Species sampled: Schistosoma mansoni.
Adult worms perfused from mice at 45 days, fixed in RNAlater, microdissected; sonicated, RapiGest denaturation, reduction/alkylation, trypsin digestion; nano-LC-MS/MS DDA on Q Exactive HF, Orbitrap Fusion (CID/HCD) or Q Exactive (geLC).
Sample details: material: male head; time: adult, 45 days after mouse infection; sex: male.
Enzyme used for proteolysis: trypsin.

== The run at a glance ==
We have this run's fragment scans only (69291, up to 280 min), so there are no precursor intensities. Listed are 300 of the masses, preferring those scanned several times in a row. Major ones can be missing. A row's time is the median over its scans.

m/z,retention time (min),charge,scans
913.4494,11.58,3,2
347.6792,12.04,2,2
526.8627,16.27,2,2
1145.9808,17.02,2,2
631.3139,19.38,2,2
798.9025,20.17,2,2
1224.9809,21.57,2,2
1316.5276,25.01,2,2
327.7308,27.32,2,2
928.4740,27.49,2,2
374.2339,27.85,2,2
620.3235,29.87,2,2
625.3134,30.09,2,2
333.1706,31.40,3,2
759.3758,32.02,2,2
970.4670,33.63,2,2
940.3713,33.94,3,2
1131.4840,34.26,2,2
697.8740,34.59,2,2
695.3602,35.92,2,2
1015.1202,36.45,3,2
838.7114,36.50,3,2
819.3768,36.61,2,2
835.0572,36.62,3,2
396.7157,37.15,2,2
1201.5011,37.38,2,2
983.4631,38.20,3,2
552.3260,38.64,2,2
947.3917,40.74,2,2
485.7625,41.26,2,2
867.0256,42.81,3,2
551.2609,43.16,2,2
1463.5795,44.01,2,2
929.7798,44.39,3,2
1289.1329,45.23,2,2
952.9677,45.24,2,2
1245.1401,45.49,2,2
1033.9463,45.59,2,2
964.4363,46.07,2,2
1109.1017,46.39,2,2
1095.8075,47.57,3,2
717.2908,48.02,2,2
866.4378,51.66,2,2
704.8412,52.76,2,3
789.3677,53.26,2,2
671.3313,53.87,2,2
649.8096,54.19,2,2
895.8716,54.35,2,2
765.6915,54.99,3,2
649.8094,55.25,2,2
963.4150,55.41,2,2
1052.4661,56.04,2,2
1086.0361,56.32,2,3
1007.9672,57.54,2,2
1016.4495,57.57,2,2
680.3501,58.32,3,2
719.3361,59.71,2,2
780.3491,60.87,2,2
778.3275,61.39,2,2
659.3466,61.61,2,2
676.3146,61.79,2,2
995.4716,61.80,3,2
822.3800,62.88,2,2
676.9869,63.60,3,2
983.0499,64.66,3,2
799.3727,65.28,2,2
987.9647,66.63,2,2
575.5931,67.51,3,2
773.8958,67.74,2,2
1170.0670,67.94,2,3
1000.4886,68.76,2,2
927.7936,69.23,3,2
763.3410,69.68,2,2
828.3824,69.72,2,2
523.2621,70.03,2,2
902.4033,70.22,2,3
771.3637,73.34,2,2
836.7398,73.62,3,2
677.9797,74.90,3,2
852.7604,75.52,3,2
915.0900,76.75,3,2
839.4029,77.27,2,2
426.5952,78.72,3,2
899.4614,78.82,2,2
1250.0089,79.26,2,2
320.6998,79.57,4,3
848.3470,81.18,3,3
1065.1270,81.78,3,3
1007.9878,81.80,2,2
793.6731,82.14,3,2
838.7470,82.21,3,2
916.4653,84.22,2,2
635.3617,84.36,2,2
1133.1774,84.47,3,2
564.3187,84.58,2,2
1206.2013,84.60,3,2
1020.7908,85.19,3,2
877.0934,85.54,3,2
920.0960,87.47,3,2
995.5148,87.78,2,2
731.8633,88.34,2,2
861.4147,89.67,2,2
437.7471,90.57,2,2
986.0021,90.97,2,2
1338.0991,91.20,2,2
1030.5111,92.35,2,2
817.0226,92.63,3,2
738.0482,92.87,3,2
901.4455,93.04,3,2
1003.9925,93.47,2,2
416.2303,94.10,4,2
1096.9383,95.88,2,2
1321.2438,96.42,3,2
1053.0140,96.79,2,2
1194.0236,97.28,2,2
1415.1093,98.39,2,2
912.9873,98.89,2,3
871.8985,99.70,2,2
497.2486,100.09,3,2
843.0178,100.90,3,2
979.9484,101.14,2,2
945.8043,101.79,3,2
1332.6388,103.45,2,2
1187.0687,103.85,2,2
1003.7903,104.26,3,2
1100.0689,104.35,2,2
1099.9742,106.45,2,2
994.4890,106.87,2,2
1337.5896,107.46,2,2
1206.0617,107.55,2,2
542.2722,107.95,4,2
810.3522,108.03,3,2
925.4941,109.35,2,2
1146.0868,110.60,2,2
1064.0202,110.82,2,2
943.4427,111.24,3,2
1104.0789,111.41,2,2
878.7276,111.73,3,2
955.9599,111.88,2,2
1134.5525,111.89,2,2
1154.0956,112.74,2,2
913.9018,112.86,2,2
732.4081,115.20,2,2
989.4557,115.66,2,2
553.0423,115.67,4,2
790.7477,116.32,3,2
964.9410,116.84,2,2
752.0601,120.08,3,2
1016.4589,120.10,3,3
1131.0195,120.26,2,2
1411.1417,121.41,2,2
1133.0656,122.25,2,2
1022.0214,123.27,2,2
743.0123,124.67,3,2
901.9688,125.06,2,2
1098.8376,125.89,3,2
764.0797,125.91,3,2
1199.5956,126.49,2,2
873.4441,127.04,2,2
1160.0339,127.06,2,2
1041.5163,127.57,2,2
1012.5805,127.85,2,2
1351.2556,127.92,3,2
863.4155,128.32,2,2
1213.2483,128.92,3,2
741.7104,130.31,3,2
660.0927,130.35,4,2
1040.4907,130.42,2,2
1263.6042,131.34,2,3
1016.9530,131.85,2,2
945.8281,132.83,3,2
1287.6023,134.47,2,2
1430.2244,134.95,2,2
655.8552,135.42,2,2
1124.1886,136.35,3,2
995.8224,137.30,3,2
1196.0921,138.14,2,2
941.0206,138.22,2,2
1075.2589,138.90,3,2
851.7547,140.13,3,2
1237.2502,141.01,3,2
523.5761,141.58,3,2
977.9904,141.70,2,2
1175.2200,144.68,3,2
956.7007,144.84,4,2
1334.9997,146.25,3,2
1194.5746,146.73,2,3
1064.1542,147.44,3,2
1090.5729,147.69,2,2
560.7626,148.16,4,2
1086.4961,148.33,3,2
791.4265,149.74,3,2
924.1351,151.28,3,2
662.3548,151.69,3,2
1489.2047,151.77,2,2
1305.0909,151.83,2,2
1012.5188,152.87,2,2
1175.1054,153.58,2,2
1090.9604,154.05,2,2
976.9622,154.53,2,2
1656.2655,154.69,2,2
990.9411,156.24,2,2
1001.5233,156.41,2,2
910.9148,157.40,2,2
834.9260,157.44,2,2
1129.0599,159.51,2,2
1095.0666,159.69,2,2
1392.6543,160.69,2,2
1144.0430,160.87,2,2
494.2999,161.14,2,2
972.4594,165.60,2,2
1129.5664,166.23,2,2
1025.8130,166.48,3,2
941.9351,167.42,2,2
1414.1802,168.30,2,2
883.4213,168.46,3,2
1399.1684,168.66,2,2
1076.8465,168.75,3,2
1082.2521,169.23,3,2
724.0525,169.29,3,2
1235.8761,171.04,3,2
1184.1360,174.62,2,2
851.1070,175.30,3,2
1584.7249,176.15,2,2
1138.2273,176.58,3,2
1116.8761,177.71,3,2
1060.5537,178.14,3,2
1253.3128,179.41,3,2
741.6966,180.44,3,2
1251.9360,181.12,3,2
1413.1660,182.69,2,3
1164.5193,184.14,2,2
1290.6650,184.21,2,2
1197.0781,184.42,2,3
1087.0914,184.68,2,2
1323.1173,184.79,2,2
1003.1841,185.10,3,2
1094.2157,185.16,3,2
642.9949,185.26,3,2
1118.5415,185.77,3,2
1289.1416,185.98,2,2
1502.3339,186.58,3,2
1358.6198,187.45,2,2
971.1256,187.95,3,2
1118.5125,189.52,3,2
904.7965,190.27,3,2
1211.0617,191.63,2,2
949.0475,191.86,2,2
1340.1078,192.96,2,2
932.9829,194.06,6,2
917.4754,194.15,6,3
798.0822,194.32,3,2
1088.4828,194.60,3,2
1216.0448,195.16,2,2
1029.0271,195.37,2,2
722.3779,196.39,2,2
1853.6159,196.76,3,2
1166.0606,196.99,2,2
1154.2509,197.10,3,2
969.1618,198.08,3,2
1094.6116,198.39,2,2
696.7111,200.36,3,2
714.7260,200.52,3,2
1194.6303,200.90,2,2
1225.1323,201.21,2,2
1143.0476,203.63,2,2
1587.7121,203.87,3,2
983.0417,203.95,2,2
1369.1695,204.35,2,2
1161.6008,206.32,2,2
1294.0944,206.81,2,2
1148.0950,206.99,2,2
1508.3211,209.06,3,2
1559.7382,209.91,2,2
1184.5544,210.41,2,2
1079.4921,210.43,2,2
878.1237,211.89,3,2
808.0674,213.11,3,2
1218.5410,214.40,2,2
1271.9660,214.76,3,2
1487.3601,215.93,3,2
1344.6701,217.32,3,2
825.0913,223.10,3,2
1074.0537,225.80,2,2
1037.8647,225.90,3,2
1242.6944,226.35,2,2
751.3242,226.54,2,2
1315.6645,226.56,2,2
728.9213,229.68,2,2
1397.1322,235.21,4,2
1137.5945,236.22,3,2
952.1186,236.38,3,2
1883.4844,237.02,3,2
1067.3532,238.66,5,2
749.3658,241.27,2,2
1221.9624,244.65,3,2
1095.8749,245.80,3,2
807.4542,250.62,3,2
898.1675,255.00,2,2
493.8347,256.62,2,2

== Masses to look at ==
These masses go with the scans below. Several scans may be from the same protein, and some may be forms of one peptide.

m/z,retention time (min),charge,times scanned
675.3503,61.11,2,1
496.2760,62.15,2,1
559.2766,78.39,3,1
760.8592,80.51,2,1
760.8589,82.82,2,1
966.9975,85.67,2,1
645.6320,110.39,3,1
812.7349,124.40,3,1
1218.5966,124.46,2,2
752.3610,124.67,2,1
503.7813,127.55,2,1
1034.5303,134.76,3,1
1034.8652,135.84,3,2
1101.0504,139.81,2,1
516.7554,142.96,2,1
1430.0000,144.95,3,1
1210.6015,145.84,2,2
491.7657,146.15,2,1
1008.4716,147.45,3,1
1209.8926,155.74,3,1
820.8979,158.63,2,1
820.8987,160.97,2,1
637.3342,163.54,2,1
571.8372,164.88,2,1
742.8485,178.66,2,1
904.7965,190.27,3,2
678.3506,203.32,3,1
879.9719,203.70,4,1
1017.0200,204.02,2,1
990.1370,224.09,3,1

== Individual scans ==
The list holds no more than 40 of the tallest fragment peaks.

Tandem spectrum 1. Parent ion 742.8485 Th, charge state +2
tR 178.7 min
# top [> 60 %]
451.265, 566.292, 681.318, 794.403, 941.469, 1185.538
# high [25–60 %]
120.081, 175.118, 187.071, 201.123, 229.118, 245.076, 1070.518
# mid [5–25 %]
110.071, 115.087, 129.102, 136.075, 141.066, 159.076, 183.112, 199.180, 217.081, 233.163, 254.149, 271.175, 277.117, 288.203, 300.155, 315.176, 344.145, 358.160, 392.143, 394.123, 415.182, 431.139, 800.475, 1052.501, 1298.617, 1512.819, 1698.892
Matched peaks:
* 175.118 = y1
* 288.203 = y2
* 451.265 = y3
* 566.292 = y4
* 681.318 = y5
* 794.403 = y6
* 941.469 = y7
* 1070.518 = y8
* 1185.538 = y9
* 1298.617 = y10
* 187.071 = b2
* 300.155 = b3
* 415.182 = b4
* 271.175 = y2-17
* 1052.501 = y8-18
* 159.076 = a2
* 201.123 = internal DL-28
* 217.081 = internal DE-28
* 229.118 = internal DL
* 245.076 = internal DE
* 277.117 = internal EF
* 344.145 = internal DLD
* 358.160 = internal LDE
* 392.143 = internal DEF
* 394.123 = internal DDY
* 120.081 = imm F
* 136.075 = imm Y
Assignment: ADLDEFIDDYLR, 99%
Source protein: Innexin (inx, G4V7R2)

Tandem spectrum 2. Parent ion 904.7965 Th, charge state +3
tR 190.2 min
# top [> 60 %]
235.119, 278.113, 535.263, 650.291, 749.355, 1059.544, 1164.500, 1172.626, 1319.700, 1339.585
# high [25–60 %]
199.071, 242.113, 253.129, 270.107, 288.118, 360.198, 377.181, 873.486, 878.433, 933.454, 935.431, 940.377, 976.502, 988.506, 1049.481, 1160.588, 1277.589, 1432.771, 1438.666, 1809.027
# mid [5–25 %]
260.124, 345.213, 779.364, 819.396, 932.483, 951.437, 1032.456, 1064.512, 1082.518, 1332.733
Matched peaks: no assignments
Assignment: unknown

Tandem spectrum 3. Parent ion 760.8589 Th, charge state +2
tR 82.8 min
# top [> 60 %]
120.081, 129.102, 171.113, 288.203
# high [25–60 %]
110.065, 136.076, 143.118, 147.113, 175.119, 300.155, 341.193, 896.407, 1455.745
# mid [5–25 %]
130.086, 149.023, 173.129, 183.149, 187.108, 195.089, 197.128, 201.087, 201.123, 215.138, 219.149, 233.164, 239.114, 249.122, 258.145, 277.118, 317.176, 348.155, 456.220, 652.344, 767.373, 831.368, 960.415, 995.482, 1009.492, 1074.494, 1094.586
Matched peaks:
* 147.113 = y1
* 341.193 = y3
* 456.220 = y4
* 831.368 = y7
* 960.415 = y8
* 171.113 = b2
* 300.155 = b3
* 129.102 = y1-18
* 130.086 = y1-17
* 652.344 = y6-64
* 896.407 = y8-64
* 1009.492 = y9-64
* 143.118 = a2
* 348.155 = internal AEF
* 120.081 = imm F
Assignment: VAEFLEDM[Oxidation]IDGHK with an M+1 precursor, 99%
Source protein: Innexin (inx, G4V7R2)

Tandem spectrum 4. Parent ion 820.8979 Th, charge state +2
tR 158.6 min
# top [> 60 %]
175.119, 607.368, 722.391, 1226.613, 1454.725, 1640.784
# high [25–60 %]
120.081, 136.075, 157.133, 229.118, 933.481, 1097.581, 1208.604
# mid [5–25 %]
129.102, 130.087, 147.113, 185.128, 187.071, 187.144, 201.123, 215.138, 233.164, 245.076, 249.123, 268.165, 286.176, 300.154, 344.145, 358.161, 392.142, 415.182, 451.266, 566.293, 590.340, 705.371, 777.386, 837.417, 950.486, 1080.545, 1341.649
Against scan 1, the neutral mass is about 156.10 Da heavier. The peaks in common include scan 1's b2, b3, b4 and y1. Shifted by that mass: that scan's y3 to 607.368 (y4 here), y4 to 722.391 (y5 here), y5 to 837.417 (y6 here), y7 to 1097.581 (y8 here), y8 to 1226.613 (y9 here).
Matched peaks:
* 175.119 = y1
* 607.368 = y4
* 722.391 = y5
* 837.417 = y6
* 1097.581 = y8
* 1226.613 = y9
* 1341.649 = y10
* 1454.725 = y11
* 187.071 = b2
* 300.154 = b3
* 415.182 = b4
* 590.340 = y4-17
* 705.371 = y5-17
* 933.481 = y7-17
* 1080.545 = y8-17
* 1208.604 = y9-18
* 1640.784 = p
* 201.123 = internal DL-28
* 229.118 = internal DL
* 245.076 = internal DE
* 344.145 = internal DLD
* 358.161 = internal LDE
* 392.142 = internal DEF
* 120.081 = imm F
* 136.075 = imm Y
Assignment: ADLDEFIDDYLRR, 99%
Source protein: Innexin (inx, G4V7R2)

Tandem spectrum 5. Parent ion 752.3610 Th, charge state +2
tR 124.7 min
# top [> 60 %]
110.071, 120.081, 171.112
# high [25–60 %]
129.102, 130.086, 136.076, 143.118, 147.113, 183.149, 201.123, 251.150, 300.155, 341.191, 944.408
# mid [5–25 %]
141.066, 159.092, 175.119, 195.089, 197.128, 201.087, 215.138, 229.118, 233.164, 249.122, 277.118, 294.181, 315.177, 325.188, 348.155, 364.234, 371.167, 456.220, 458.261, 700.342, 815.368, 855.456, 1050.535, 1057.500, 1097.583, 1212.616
Matched peaks:
* 147.113 = y1
* 341.191 = y3
* 456.220 = y4
* 700.342 = y6
* 815.368 = y7
* 944.408 = y8
* 1057.500 = y9
* 171.112 = b2
* 300.155 = b3
* 129.102 = y1-18
* 130.086 = y1-17
* 143.118 = a2
* 195.089 = internal GH
* 201.087 = internal AE
* 201.123 = internal ID-28
* 229.118 = internal ID
* 249.122 = internal EF-28
* 277.118 = internal EF
* 348.155 = internal AEF
* 110.071 = imm H
* 120.081 = imm F
Assignment: VAEFLEDMIDGHK, 99%
Source protein: Innexin (inx, G4V7R2)

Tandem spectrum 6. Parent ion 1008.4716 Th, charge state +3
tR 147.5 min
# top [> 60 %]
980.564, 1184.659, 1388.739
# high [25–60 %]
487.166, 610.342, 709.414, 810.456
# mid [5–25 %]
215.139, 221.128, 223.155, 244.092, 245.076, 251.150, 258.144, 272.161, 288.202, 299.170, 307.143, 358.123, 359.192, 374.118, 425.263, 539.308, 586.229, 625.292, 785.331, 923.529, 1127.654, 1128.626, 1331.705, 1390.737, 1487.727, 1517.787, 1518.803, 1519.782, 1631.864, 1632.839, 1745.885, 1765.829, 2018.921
Matched peaks:
* 288.202 = y2
* 425.263 = y3
* 539.308 = y4
* 610.342 = y5
* 709.414 = y6
* 810.456 = y7
* 923.529 = y8
* 980.564 = y9
* 1127.654 = y10
* 1184.659 = y11
* 1331.705 = y12
* 1388.739 = y13
* 1517.787 = y14
* 1745.885 = y16
* 258.144 = b3
* 359.192 = b4
* 215.139 = internal LT
* 223.155 = internal HI-28
* 244.092 = internal EN
* 245.076 = internal ED
* 251.150 = internal HI
* 272.161 = internal AVT
Assignment: SAVTAM[Oxidation]SNQENEDLEGFGFGLTVANHIR, 99%
Source protein: Innexin (inx, G4V7R2)

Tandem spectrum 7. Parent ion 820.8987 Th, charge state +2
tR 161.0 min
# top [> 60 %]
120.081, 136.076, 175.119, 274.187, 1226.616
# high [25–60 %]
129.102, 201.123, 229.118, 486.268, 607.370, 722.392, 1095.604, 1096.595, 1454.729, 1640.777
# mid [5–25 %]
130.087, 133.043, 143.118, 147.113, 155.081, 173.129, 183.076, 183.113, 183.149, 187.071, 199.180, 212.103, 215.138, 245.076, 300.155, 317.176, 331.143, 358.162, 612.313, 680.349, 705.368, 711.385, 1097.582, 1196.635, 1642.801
Same precursor as scan 4, but 2 min later. The peaks in common include scan 4's b2, b3, y1, y4, y5, y8, y9 and y11.
Matched peaks:
* 175.119 = y1
* 607.370 = y4
* 722.392 = y5
* 1097.582 = y8
* 1226.616 = y9
* 1454.729 = y11
* 187.071 = b2
* 300.155 = b3
* 705.368 = y5-17
* 201.123 = internal DL-28
* 229.118 = internal DL
* 245.076 = internal DE
* 358.162 = internal LDE
* 120.081 = imm F
* 136.076 = imm Y
Assignment: ADLDEFIDDYLRR, 99%
Source protein: Innexin (inx, G4V7R2)

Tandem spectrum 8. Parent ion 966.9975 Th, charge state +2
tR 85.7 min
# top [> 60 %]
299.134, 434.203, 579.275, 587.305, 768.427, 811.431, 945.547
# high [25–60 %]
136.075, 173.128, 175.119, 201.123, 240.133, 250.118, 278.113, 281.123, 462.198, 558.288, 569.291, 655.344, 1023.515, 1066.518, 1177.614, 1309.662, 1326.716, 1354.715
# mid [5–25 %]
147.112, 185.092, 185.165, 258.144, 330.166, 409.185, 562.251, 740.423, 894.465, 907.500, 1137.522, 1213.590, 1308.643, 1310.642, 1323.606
Matched peaks:
* 579.275 = y5
* 201.123 = b2
* 330.166 = b3
* 587.305 = b5
* 1354.715 = b13
* 562.251 = y5-17
* 569.291 = b5-18
* 173.128 = a2
* 1326.716 = a13
* 240.133 = internal SGI-18
* 258.144 = internal SGI
* 281.123 = internal PSN-18
* 299.134 = internal PSN
* 462.198 = internal PSNY
* 136.075 = imm Y
Assignment: SLEKEPLKDGSGIPSNYV, 60%
Source protein: Innexin (inx, G4V7R2), if the peptide is right

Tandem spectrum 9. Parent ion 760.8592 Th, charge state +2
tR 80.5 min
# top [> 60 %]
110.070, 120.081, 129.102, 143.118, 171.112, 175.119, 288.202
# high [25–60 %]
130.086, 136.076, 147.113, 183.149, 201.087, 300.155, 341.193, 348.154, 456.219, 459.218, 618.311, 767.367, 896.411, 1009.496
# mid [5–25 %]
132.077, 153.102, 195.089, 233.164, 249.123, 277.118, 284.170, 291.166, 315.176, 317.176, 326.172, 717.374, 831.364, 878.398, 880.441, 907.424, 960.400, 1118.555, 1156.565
Matched peaks:
* 147.113 = y1
* 284.170 = y2
* 341.193 = y3
* 456.219 = y4
* 831.364 = y7
* 960.400 = y8
* 171.112 = b2
* 300.155 = b3
* 129.102 = y1-18
* 130.086 = y1-17
* 767.367 = y7-64
* 896.411 = y8-64
* 1009.496 = y9-64
* 1156.565 = y10-64
* 153.102 = b2-18
* 143.118 = a2
* 201.087 = internal AE
* 249.123 = internal EF-28
* 277.118 = internal EF
* 348.154 = internal AEF
* 110.070 = imm H
* 120.081 = imm F
Assignment: VAEFLEDM[Oxidation]IDGHK with an M+1 precursor, 99%
Source protein: Innexin (inx, G4V7R2)

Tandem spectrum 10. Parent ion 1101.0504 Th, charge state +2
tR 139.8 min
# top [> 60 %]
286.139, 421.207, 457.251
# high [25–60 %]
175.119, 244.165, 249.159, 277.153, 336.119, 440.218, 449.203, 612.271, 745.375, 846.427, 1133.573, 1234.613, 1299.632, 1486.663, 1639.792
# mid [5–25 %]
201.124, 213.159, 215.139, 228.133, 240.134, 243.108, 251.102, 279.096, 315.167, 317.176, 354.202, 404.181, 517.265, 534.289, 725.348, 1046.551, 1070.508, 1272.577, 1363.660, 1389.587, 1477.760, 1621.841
Matched peaks:
* 745.375 = y6
* 846.427 = y7
* 1046.551 = y9
* 1133.573 = y10
* 1234.613 = y11
* 1363.660 = y12
* 1639.792 = y14
* 286.139 = b3
* 449.203 = b4
* 725.348 = b6
* 421.207 = a4
* 336.119 = internal GDY
* 440.218 = internal YIY
Assignment: LGDYIYIETSSLTNQNIEK, 99%
Source protein: Rab-related GTP-binding protein (G4VK66)

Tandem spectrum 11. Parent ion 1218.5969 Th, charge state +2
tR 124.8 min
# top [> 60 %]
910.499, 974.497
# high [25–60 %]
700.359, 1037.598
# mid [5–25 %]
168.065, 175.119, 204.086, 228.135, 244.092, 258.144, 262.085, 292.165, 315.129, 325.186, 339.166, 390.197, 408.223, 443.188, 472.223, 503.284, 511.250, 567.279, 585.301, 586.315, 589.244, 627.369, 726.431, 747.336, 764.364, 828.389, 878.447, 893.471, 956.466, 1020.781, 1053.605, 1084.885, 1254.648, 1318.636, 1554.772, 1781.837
Matched peaks:
* 390.197 = y3
* 503.284 = y4
* 764.364 = y6
* 974.497 = y8
* 1318.636 = y11
* 1781.837 = y15
* 258.144 = y2-18
* 586.315 = y5-64
* 700.359 = y6-64
* 747.336 = y6-17
* 910.499 = y8-64
* 1254.648 = y11-64
* 567.279 = b6-17
* 228.135 = internal VGA
* 315.129 = internal AEN
* 325.186 = internal PIN
* 472.223 = internal PINM[Oxidation]
Assignment: LVGAENAYTAQC[Carbamidomethyl]ALPINM[Oxidation]LNEK, 90%
Source protein: Innexin (inx, G4V7R2)

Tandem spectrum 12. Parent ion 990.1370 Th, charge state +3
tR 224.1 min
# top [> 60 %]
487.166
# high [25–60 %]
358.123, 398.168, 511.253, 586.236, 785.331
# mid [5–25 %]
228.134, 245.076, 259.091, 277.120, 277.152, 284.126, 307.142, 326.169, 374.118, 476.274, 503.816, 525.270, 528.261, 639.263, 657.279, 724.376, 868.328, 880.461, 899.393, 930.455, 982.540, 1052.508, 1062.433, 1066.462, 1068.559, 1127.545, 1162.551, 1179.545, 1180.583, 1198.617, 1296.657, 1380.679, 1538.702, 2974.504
Matched peaks: no assignments
Assignment: unknown

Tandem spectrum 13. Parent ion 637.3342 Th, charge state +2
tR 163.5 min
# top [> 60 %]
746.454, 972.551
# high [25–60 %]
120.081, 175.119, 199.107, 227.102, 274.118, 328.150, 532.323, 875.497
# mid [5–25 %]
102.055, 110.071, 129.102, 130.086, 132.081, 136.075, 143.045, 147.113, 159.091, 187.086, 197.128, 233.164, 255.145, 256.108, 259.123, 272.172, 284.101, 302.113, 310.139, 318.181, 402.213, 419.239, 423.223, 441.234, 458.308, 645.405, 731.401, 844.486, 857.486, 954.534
Matched peaks:
* 175.119 = y1
* 272.172 = y2
* 419.239 = y3
* 532.323 = y4
* 645.405 = y5
* 746.454 = y6
* 875.497 = y7
* 972.551 = y8
* 302.113 = b2
* 255.145 = y2-17
* 402.213 = y3-17
* 857.486 = y7-18
* 954.534 = y8-18
* 284.101 = b2-18
* 274.118 = a2
* 199.107 = internal PE-28
* 227.102 = internal PE
* 310.139 = internal PET-18
* 328.150 = internal PET
* 441.234 = internal PETI
* 102.055 = imm E
* 120.081 = imm F
* 159.091 = imm W
Assignment: DWPETILFPR, 99%
Source protein: Innexin (inx, G4V7R2)

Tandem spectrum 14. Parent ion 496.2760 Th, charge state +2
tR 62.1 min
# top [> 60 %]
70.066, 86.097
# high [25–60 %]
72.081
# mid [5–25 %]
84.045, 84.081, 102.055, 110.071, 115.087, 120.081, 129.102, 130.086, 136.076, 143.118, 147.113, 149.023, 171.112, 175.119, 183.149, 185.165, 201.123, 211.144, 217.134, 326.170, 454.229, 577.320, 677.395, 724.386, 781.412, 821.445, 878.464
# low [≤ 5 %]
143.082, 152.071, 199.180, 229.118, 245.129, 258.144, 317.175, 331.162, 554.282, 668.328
Matched peaks:
* 147.113 = y1
* 577.320 = y5
* 724.386 = y6
* 821.445 = y7
* 171.112 = b2
* 129.102 = y1-18
* 130.086 = y1-17
* 258.144 = y2-18
* 143.118 = a2
* 217.134 = internal PF-28
* 245.129 = internal PF
* 70.066 = imm P
* 72.081 = imm V
* 84.045 = imm E-18
* 84.081 = imm K-17
* 86.097 = imm L/I
* 102.055 = imm E
* 120.081 = imm F
Assignment: AVPFSTLEK, 99%
Source protein: Translational activator of cytochrome c oxidase 1 (G4LV96)

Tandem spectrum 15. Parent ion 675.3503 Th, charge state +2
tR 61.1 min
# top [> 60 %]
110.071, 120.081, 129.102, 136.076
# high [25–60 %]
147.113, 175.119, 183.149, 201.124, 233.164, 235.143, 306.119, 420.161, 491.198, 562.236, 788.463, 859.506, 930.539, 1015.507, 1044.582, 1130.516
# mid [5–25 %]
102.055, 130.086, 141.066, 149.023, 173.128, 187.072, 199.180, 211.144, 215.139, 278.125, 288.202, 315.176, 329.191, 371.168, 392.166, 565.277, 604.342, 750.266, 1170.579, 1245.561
Matched peaks:
* 175.119 = y1
* 604.342 = y6
* 788.463 = y8
* 859.506 = y9
* 930.539 = y10
* 1044.582 = y11
* 306.119 = b3
* 420.161 = b4
* 491.198 = b5
* 562.236 = b6
* 315.176 = y3-18
* 329.191 = y7-18^2
* 141.066 = a2
* 278.125 = a3
* 392.166 = a4
* 173.128 = internal SL-28
* 201.124 = internal SL
* 110.071 = imm H
Assignment: [Gln->pyro-Glu]-QGHNAALAASLASR, 90%
Source protein: Rab-related GTP-binding protein (G4VK66)

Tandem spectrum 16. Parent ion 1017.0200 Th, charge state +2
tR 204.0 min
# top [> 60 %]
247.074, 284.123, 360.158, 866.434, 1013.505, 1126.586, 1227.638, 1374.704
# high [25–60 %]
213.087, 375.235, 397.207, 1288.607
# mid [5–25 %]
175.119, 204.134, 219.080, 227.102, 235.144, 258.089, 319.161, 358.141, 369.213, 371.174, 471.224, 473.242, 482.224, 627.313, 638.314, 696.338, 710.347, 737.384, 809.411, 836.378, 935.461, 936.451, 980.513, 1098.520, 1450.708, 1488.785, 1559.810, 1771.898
Matched peaks:
* 175.119 = y1
* 375.235 = y3
* 710.347 = y6
* 809.411 = y7
* 866.434 = y8
* 1013.505 = y9
* 1126.586 = y10
* 1227.638 = y11
* 1374.704 = y12
* 235.144 = a2
* 284.123 = internal PDA
* 397.207 = internal PDAL
Assignment: VYPDALFTLFGVYGDVTR, 99%
Source protein: Putative polypyrimidine tract binding protein (A0A3Q0KEH4)

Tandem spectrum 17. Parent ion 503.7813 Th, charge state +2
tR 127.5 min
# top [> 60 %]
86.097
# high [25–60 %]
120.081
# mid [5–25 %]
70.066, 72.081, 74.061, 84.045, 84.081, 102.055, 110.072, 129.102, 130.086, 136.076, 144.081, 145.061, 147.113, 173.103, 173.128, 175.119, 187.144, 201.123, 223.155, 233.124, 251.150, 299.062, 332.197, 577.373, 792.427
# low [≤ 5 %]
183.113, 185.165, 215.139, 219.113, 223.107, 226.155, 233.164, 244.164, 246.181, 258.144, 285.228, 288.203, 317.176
Matched peaks:
* 147.113 = y1
* 246.181 = y2
* 577.373 = y5
* 145.061 = b2
* 129.102 = y1-18
* 130.086 = y1-17
* 219.113 = internal FA
* 332.197 = internal LFA
* 72.081 = imm V
* 84.081 = imm K-17
* 86.097 = imm L/I
* 120.081 = imm F
Assignment: SGGDLFALVK, 90%
Source protein: Innexin (inx, G4V7R2)

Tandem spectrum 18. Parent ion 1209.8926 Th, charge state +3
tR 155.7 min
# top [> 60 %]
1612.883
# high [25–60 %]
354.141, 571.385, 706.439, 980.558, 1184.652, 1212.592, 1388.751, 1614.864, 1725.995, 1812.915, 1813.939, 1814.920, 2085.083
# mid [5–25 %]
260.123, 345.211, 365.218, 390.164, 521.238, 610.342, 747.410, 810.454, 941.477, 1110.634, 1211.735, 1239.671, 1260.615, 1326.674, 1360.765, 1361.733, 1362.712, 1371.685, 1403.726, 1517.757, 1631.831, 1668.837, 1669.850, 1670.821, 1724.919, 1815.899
Against scan 6, the neutral mass is about 604.26 Da heavier. Recurring here: scan 6's y5, y7, y9, y11, y13 and y14.
Matched peaks:
* 610.342 = y5
* 810.454 = y7
* 980.558 = y9
* 1184.652 = y11
* 1388.751 = y13
* 1517.757 = y14
* 390.164 = b3
Assignment: PYETNSAVTAM[Oxidation]SNQENEDLEGFGFGLTVANHIR, 60%
Source protein: Innexin (inx, G4V7R2), if the peptide is right

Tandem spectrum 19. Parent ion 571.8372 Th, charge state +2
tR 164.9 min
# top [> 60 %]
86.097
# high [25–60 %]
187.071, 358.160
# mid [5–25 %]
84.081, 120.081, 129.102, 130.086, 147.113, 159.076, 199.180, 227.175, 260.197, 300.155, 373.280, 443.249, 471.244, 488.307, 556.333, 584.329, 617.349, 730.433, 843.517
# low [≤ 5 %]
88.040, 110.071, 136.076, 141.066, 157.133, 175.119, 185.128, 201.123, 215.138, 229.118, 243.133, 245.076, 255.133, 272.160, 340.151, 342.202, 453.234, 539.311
Matched peaks:
* 147.113 = y1
* 260.197 = y2
* 373.280 = y3
* 488.307 = y4
* 617.349 = y5
* 730.433 = y6
* 843.517 = y7
* 187.071 = b2
* 300.155 = b3
* 129.102 = y1-18
* 130.086 = y1-17
* 88.040 = a1
* 159.076 = a2
* 272.160 = a3
* 157.133 = internal AL-28
* 185.128 = internal AL
* 199.180 = internal LL-28
* 201.123 = internal DL-28
* 215.138 = internal LE-28
* 227.175 = internal LL
* 229.118 = internal DL
* 243.133 = internal LE
* 245.076 = internal ED
* 340.151 = internal LED-18
* 342.202 = internal DLI
* 358.160 = internal LED
* 471.244 = internal LLED
* 84.081 = imm K-17
* 86.097 = imm L/I
Assignment: DALLLEDLIK, 99%
Source protein: Transaldolase (G4LZK0)

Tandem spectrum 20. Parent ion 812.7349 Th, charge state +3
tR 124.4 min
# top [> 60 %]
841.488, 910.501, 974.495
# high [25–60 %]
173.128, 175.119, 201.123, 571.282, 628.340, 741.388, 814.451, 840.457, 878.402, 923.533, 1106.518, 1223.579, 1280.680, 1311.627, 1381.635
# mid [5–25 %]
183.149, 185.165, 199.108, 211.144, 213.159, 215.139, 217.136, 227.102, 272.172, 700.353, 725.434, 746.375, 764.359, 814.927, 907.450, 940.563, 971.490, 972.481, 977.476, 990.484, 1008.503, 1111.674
Matched peaks:
* 764.359 = y6
* 974.495 = y8
* 213.159 = b2
* 990.484 = b10
* 910.501 = y8-64
* 972.481 = b10-18
* 185.165 = a2
Assignment: LVGAENAYTAQC[Carbamidomethyl]ALPINM[Oxidation]LNEK, 60%
Source protein: Innexin (inx, G4V7R2), if the peptide is right

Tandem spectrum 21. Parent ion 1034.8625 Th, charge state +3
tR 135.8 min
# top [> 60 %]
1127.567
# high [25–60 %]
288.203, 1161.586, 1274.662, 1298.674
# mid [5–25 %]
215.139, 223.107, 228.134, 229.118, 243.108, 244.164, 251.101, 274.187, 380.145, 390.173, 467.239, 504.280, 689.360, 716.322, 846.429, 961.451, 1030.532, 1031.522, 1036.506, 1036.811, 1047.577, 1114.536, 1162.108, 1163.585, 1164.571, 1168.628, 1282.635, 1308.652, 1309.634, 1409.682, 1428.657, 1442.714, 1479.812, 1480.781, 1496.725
Matched peaks:
* 288.203 = y2
* 846.429 = y7
* 467.239 = y8^2
* 1030.532 = y9
* 1127.567 = y10
* 1442.714 = y13
* 1162.108 = y21^2
* 390.173 = b3
Assignment: NFQNIYPPSHVLHLSN[Deamidated]IPPSVTENDIR, 90%
Source protein: Putative polypyrimidine tract binding protein (A0A3Q0KEH4)

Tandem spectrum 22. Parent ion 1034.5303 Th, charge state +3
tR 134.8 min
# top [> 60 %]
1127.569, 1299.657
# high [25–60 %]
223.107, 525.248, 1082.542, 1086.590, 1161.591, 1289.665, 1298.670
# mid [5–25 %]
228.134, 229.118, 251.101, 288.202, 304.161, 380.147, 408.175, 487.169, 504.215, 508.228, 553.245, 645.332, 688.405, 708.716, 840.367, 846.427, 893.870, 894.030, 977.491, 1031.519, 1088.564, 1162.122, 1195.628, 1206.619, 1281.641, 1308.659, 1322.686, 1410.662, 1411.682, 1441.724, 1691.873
Compared with scan 21, this peptide measures about 1.00 Da lighter. Shared peaks include that scan's y2, y7 and y10. Shifted by that mass, divided by the ion's charge: scan 21's y13 to 1441.724, y21^2 to 1161.591.
Matched peaks:
* 288.202 = y2
* 846.427 = y7
* 1127.569 = y10
* 1441.724 = y13
* 1691.873 = y15
* 1161.591 = y21^2
* 504.215 = b4
Assignment: NFQNIYPPSHVLHLSNIPPSVTENDIR, 90%
Source protein: Putative polypyrimidine tract binding protein (A0A3Q0KEH4)

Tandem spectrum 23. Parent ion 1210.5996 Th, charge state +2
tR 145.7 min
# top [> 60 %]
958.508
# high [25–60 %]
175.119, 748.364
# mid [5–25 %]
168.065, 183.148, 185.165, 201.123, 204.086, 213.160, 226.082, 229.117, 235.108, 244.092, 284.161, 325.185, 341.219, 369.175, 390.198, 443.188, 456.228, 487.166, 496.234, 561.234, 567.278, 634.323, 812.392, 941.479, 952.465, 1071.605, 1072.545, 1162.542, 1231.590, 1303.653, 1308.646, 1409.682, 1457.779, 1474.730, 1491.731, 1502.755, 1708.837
Relative to scan 11, this peptide measures about 15.99 Da lighter. The peaks in common include that scan's y3. Moved by the same mass: scan 11's y6 to 748.364, y8 to 958.508.
Matched peaks:
* 390.198 = y3
* 634.323 = y5
* 748.364 = y6
* 958.508 = y8
* 213.160 = b2
* 341.219 = b4
* 941.479 = y8-17
* 567.278 = b6-17
* 185.165 = a2
* 325.185 = internal PIN
* 456.228 = internal PINM
Assignment: LVGAENAYTAQC[Carbamidomethyl]ALPINMLNEK, 90%
Source protein: Innexin (inx, G4V7R2)

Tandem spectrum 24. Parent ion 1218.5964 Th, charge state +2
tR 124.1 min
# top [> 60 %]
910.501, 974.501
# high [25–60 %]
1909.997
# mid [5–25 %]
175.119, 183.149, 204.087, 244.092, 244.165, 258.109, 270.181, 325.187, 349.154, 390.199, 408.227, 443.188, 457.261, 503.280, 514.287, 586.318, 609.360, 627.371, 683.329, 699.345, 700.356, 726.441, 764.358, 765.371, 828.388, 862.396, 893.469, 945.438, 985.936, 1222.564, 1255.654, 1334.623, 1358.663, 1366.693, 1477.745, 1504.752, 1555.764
Same precursor as scan 11. The peaks in common include scan 11's y3, y4, y6 and y8.
Matched peaks:
* 390.199 = y3
* 503.280 = y4
* 764.358 = y6
* 974.501 = y8
* 270.181 = b3
* 586.318 = y5-64
* 910.501 = y8-64
* 258.109 = internal GAE
* 325.187 = internal PIN
Assignment: LVGAENAYTAQC[Carbamidomethyl]ALPINM[Oxidation]LNEK, 60%
Source protein: Innexin (inx, G4V7R2), if the peptide is right

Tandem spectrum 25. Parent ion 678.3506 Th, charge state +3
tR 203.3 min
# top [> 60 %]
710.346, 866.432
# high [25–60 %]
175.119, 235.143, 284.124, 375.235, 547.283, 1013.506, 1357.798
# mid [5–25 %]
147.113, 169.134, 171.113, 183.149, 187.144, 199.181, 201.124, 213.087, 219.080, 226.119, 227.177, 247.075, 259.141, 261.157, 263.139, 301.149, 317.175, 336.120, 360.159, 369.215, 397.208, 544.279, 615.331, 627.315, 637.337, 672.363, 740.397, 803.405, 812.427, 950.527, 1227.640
Same neutral mass as scan 16, at another charge. Shared peaks include scan 16's y1, y3, y6, y8, y9 and y11.
Matched peaks:
* 175.119 = y1
* 375.235 = y3
* 547.283 = y5
* 710.346 = y6
* 866.432 = y8
* 1013.506 = y9
* 1227.640 = y11
* 263.139 = b2
* 259.141 = y2-17
* 235.143 = a2
* 201.124 = internal VT
* 213.087 = internal PD
* 261.157 = internal LF
* 284.124 = internal PDA
* 336.120 = internal YGD
* 397.208 = internal PDAL
* 544.279 = internal PDALF
Assignment: VYPDALFTLFGVYGDVTR, 90%
Source protein: Putative polypyrimidine tract binding protein (A0A3Q0KEH4)

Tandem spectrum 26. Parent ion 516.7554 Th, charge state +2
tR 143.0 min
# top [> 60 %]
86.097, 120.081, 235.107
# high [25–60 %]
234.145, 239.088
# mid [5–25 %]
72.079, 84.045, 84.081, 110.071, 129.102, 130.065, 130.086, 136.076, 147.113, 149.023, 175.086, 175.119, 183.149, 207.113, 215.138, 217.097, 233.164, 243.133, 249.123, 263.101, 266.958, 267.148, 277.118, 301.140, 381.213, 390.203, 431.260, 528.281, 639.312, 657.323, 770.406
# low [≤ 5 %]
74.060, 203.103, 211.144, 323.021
Matched peaks:
* 147.113 = y1
* 234.145 = y2
* 381.213 = y3
* 528.281 = y4
* 657.323 = y5
* 770.406 = y6
* 263.101 = b2
* 129.102 = y1-18
* 130.086 = y1-17
* 639.312 = y5-18
* 235.107 = a2
* 215.138 = internal IE-28
* 243.133 = internal IE
* 249.123 = internal EF-28
* 277.118 = internal EF
* 390.203 = internal FIE
* 84.045 = imm E-18
* 84.081 = imm K-17
* 86.097 = imm L/I
* 120.081 = imm F
Assignment: DFIEFFSK, 99%
Source protein: a variant or close relative of Innexin (inx, G4V7R2)

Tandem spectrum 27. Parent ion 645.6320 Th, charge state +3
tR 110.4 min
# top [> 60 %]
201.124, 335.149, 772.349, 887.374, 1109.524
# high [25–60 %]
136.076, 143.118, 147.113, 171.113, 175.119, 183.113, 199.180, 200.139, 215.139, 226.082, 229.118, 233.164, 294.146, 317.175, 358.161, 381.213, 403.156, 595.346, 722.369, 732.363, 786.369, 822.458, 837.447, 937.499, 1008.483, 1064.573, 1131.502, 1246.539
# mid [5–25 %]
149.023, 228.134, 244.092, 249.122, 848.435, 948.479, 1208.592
Compared with scan 5, this peptide measures about 431.17 Da heavier. The peaks in common include scan 5's b2. Shifted by that mass: that scan's y3 to 772.349 (y6 here), y4 to 887.374 (y7 here), y6 to 1131.502 (y9 here), y7 to 1246.539 (y10 here).
Matched peaks:
* 175.119 = y1
* 335.149 = y2
* 772.349 = y6
* 887.374 = y7
* 1131.502 = y9
* 1246.539 = y10
* 171.113 = b2
* 786.369 = b7-18
* 143.118 = a2
* 358.161 = internal LED
Assignment: VAEFLEDMIDGHKDC[Carbamidomethyl]R, 90%
Source protein: Innexin (inx, G4V7R2)

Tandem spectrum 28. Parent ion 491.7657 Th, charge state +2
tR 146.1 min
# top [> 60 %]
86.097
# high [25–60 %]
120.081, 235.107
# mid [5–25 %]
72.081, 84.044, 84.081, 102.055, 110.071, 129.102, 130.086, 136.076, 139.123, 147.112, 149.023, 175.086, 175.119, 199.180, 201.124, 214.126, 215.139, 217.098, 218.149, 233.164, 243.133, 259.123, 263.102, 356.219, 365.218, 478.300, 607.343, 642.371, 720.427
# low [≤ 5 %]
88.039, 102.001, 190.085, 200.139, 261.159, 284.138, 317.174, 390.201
Matched peaks:
* 147.112 = y1
* 218.149 = y2
* 365.218 = y3
* 478.300 = y4
* 607.343 = y5
* 720.427 = y6
* 263.102 = b2
* 129.102 = y1-18
* 130.086 = y1-17
* 200.139 = y2-18
* 201.124 = y2-17
* 88.039 = a1
* 235.107 = a2
* 215.139 = internal IE-28
* 233.164 = internal FI-28
* 243.133 = internal IE
* 261.159 = internal FI
* 356.219 = internal IEL
* 390.201 = internal FIE
* 84.044 = imm E-18
* 84.081 = imm K-17
* 86.097 = imm L/I
* 102.055 = imm E
* 120.081 = imm F
Assignment: DFIELFAK, 99%
Source protein: Innexin (inx, G4V7R2)

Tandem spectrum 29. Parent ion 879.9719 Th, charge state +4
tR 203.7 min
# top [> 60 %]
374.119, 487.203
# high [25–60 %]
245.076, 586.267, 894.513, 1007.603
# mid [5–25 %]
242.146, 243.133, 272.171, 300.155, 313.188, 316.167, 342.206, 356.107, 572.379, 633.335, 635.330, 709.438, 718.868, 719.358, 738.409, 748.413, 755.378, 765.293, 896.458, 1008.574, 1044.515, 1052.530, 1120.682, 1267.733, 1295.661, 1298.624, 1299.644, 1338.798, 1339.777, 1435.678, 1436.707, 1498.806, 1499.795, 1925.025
Matched peaks:
* 755.378 = y6
* 1298.624 = y11
* 1435.678 = y12
* 635.330 = y16^3
* 316.167 = b3
Assignment: MALVQLETVDLAIQSLIELHNSQLTENSHLR with an M+1 precursor, 60%
Source protein: Putative polypyrimidine tract binding protein (A0A3Q0KEH4), if the peptide is right

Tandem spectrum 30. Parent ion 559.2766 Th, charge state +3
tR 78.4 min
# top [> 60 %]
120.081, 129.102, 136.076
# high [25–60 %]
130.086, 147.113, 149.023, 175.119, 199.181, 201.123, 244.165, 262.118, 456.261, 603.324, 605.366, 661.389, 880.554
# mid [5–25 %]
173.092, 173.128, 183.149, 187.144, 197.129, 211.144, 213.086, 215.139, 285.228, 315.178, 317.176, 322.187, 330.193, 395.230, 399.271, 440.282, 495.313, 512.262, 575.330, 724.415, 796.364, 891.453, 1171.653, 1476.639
Matched peaks:
* 147.113 = y1
* 456.261 = b4
* 603.324 = b5
* 129.102 = y1-18
* 130.086 = y1-17
* 120.081 = b2-17^2
* 575.330 = a5
Assignment: RVAEFLEDM[Oxidation]IDGHK, 60%
Source protein: Innexin (inx, G4V7R2), if the peptide is right

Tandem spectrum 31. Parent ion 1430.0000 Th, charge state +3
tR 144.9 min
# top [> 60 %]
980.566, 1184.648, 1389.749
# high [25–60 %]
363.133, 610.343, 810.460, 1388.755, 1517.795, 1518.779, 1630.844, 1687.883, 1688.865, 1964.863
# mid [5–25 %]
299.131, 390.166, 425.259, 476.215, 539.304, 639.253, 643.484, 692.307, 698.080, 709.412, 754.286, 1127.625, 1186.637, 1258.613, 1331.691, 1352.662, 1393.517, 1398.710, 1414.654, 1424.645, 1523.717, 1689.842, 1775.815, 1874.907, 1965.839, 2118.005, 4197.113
Compared with scan 6, the neutral mass is about 1264.59 Da heavier. Recurring here: scan 6's y4, y5, y6, y7, y9, y11, y13 and y14.
Matched peaks:
* 425.259 = y3
* 539.304 = y4
* 610.343 = y5
* 709.412 = y6
* 810.460 = y7
* 980.566 = y9
* 1127.625 = y10
* 1184.648 = y11
* 1388.755 = y13
* 1517.795 = y14
* 1630.844 = y15
* 1874.907 = y17
* 2118.005 = y19
* 363.133 = b3
* 476.215 = b4
* 1424.645 = y26-17^2
* 390.166 = internal PYE
* 1389.749 = y13 iso1
Assignment: SM[Oxidation]QLGKPYETNSAVTAM[Oxidation]SNQENEDLEGFGFGLTVANHIR, 90%
Source protein: Innexin (inx, G4V7R2)

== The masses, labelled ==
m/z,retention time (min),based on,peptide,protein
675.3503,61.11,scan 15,[Gln->pyro-Glu]-QGHNAALAASLASR,Rab-related GTP-binding protein (G4VK66)
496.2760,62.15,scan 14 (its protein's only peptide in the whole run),AVPFSTLEK,Translational activator of cytochrome c oxidase 1 (G4LV96) (rests on one peptide)
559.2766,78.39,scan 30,RVAEFLEDM[Oxidation]IDGHK (uncertain),"inx, if the peptide is right"
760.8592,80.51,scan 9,VAEFLEDM[Oxidation]IDGHK with an M+1 precursor,inx
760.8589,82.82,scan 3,VAEFLEDM[Oxidation]IDGHK with an M+1 precursor,inx
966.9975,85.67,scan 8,SLEKEPLKDGSGIPSNYV (uncertain),"inx, if the peptide is right"
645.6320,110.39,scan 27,VAEFLEDMIDGHKDC[Carbamidomethyl]R,inx
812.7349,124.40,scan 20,LVGAENAYTAQC[Carbamidomethyl]ALPINM[Oxidation]LNEK (uncertain),"inx, if the peptide is right"
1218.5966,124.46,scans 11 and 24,LVGAENAYTAQC[Carbamidomethyl]ALPINM[Oxidation]LNEK,inx
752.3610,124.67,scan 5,VAEFLEDMIDGHK,inx
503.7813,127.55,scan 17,SGGDLFALVK,inx
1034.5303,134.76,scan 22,NFQNIYPPSHVLHLSNIPPSVTENDIR,Putative polypyrimidine tract binding protein (A0A3Q0KEH4)
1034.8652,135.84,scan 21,NFQNIYPPSHVLHLSN[Deamidated]IPPSVTENDIR,Putative polypyrimidine tract binding protein (A0A3Q0KEH4)
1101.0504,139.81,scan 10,LGDYIYIETSSLTNQNIEK,Rab-related GTP-binding protein (G4VK66)
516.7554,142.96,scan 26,DFIEFFSK,a variant or close relative of inx
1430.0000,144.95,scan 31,SM[Oxidation]QLGKPYETNSAVTAM[Oxidation]SNQENEDLEGFGFGLTVANHIR,inx
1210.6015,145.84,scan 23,LVGAENAYTAQC[Carbamidomethyl]ALPINMLNEK,inx
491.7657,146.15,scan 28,DFIELFAK,inx
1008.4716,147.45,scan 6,SAVTAM[Oxidation]SNQENEDLEGFGFGLTVANHIR,inx
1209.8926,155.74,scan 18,PYETNSAVTAM[Oxidation]SNQENEDLEGFGFGLTVANHIR (uncertain),"inx, if the peptide is right"
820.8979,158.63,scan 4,ADLDEFIDDYLRR,inx
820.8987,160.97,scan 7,ADLDEFIDDYLRR,inx
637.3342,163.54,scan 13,DWPETILFPR,inx
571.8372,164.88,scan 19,DALLLEDLIK,Transaldolase (G4LZK0)
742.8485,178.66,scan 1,ADLDEFIDDYLR,inx
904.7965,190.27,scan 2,unknown,-
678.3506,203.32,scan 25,VYPDALFTLFGVYGDVTR,Putative polypyrimidine tract binding protein (A0A3Q0KEH4)
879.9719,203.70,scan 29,MALVQLETVDLAIQSLIELHNSQLTENSHLR with an M+1 precursor (uncertain),"Putative polypyrimidine tract binding protein (A0A3Q0KEH4), if the peptide is right"
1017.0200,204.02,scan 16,VYPDALFTLFGVYGDVTR,Putative polypyrimidine tract binding protein (A0A3Q0KEH4)
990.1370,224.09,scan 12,unknown,-

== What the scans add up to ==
- Scans 1, 3, 4, 5, 6, 7, 9, 11, 13, 17, 23, 26, 27, 28 and 31: 11 peptides of Innexin (inx, G4V7R2) or of its close relatives. Scans 8, 18, 20, 24 and 30 may belong here too.
- Scans 10 and 15: 2 peptides of Rab-related GTP-binding protein (G4VK66). These scans cover residues 145-163 and 195-208 of its 224 residues.
- Scans 16, 21, 22 and 25: 2 peptides of Putative polypyrimidine tract binding protein (A0A3Q0KEH4). These scans cover residues 440-457 and 535-561 of its 620 residues. Scan 29 may belong here too.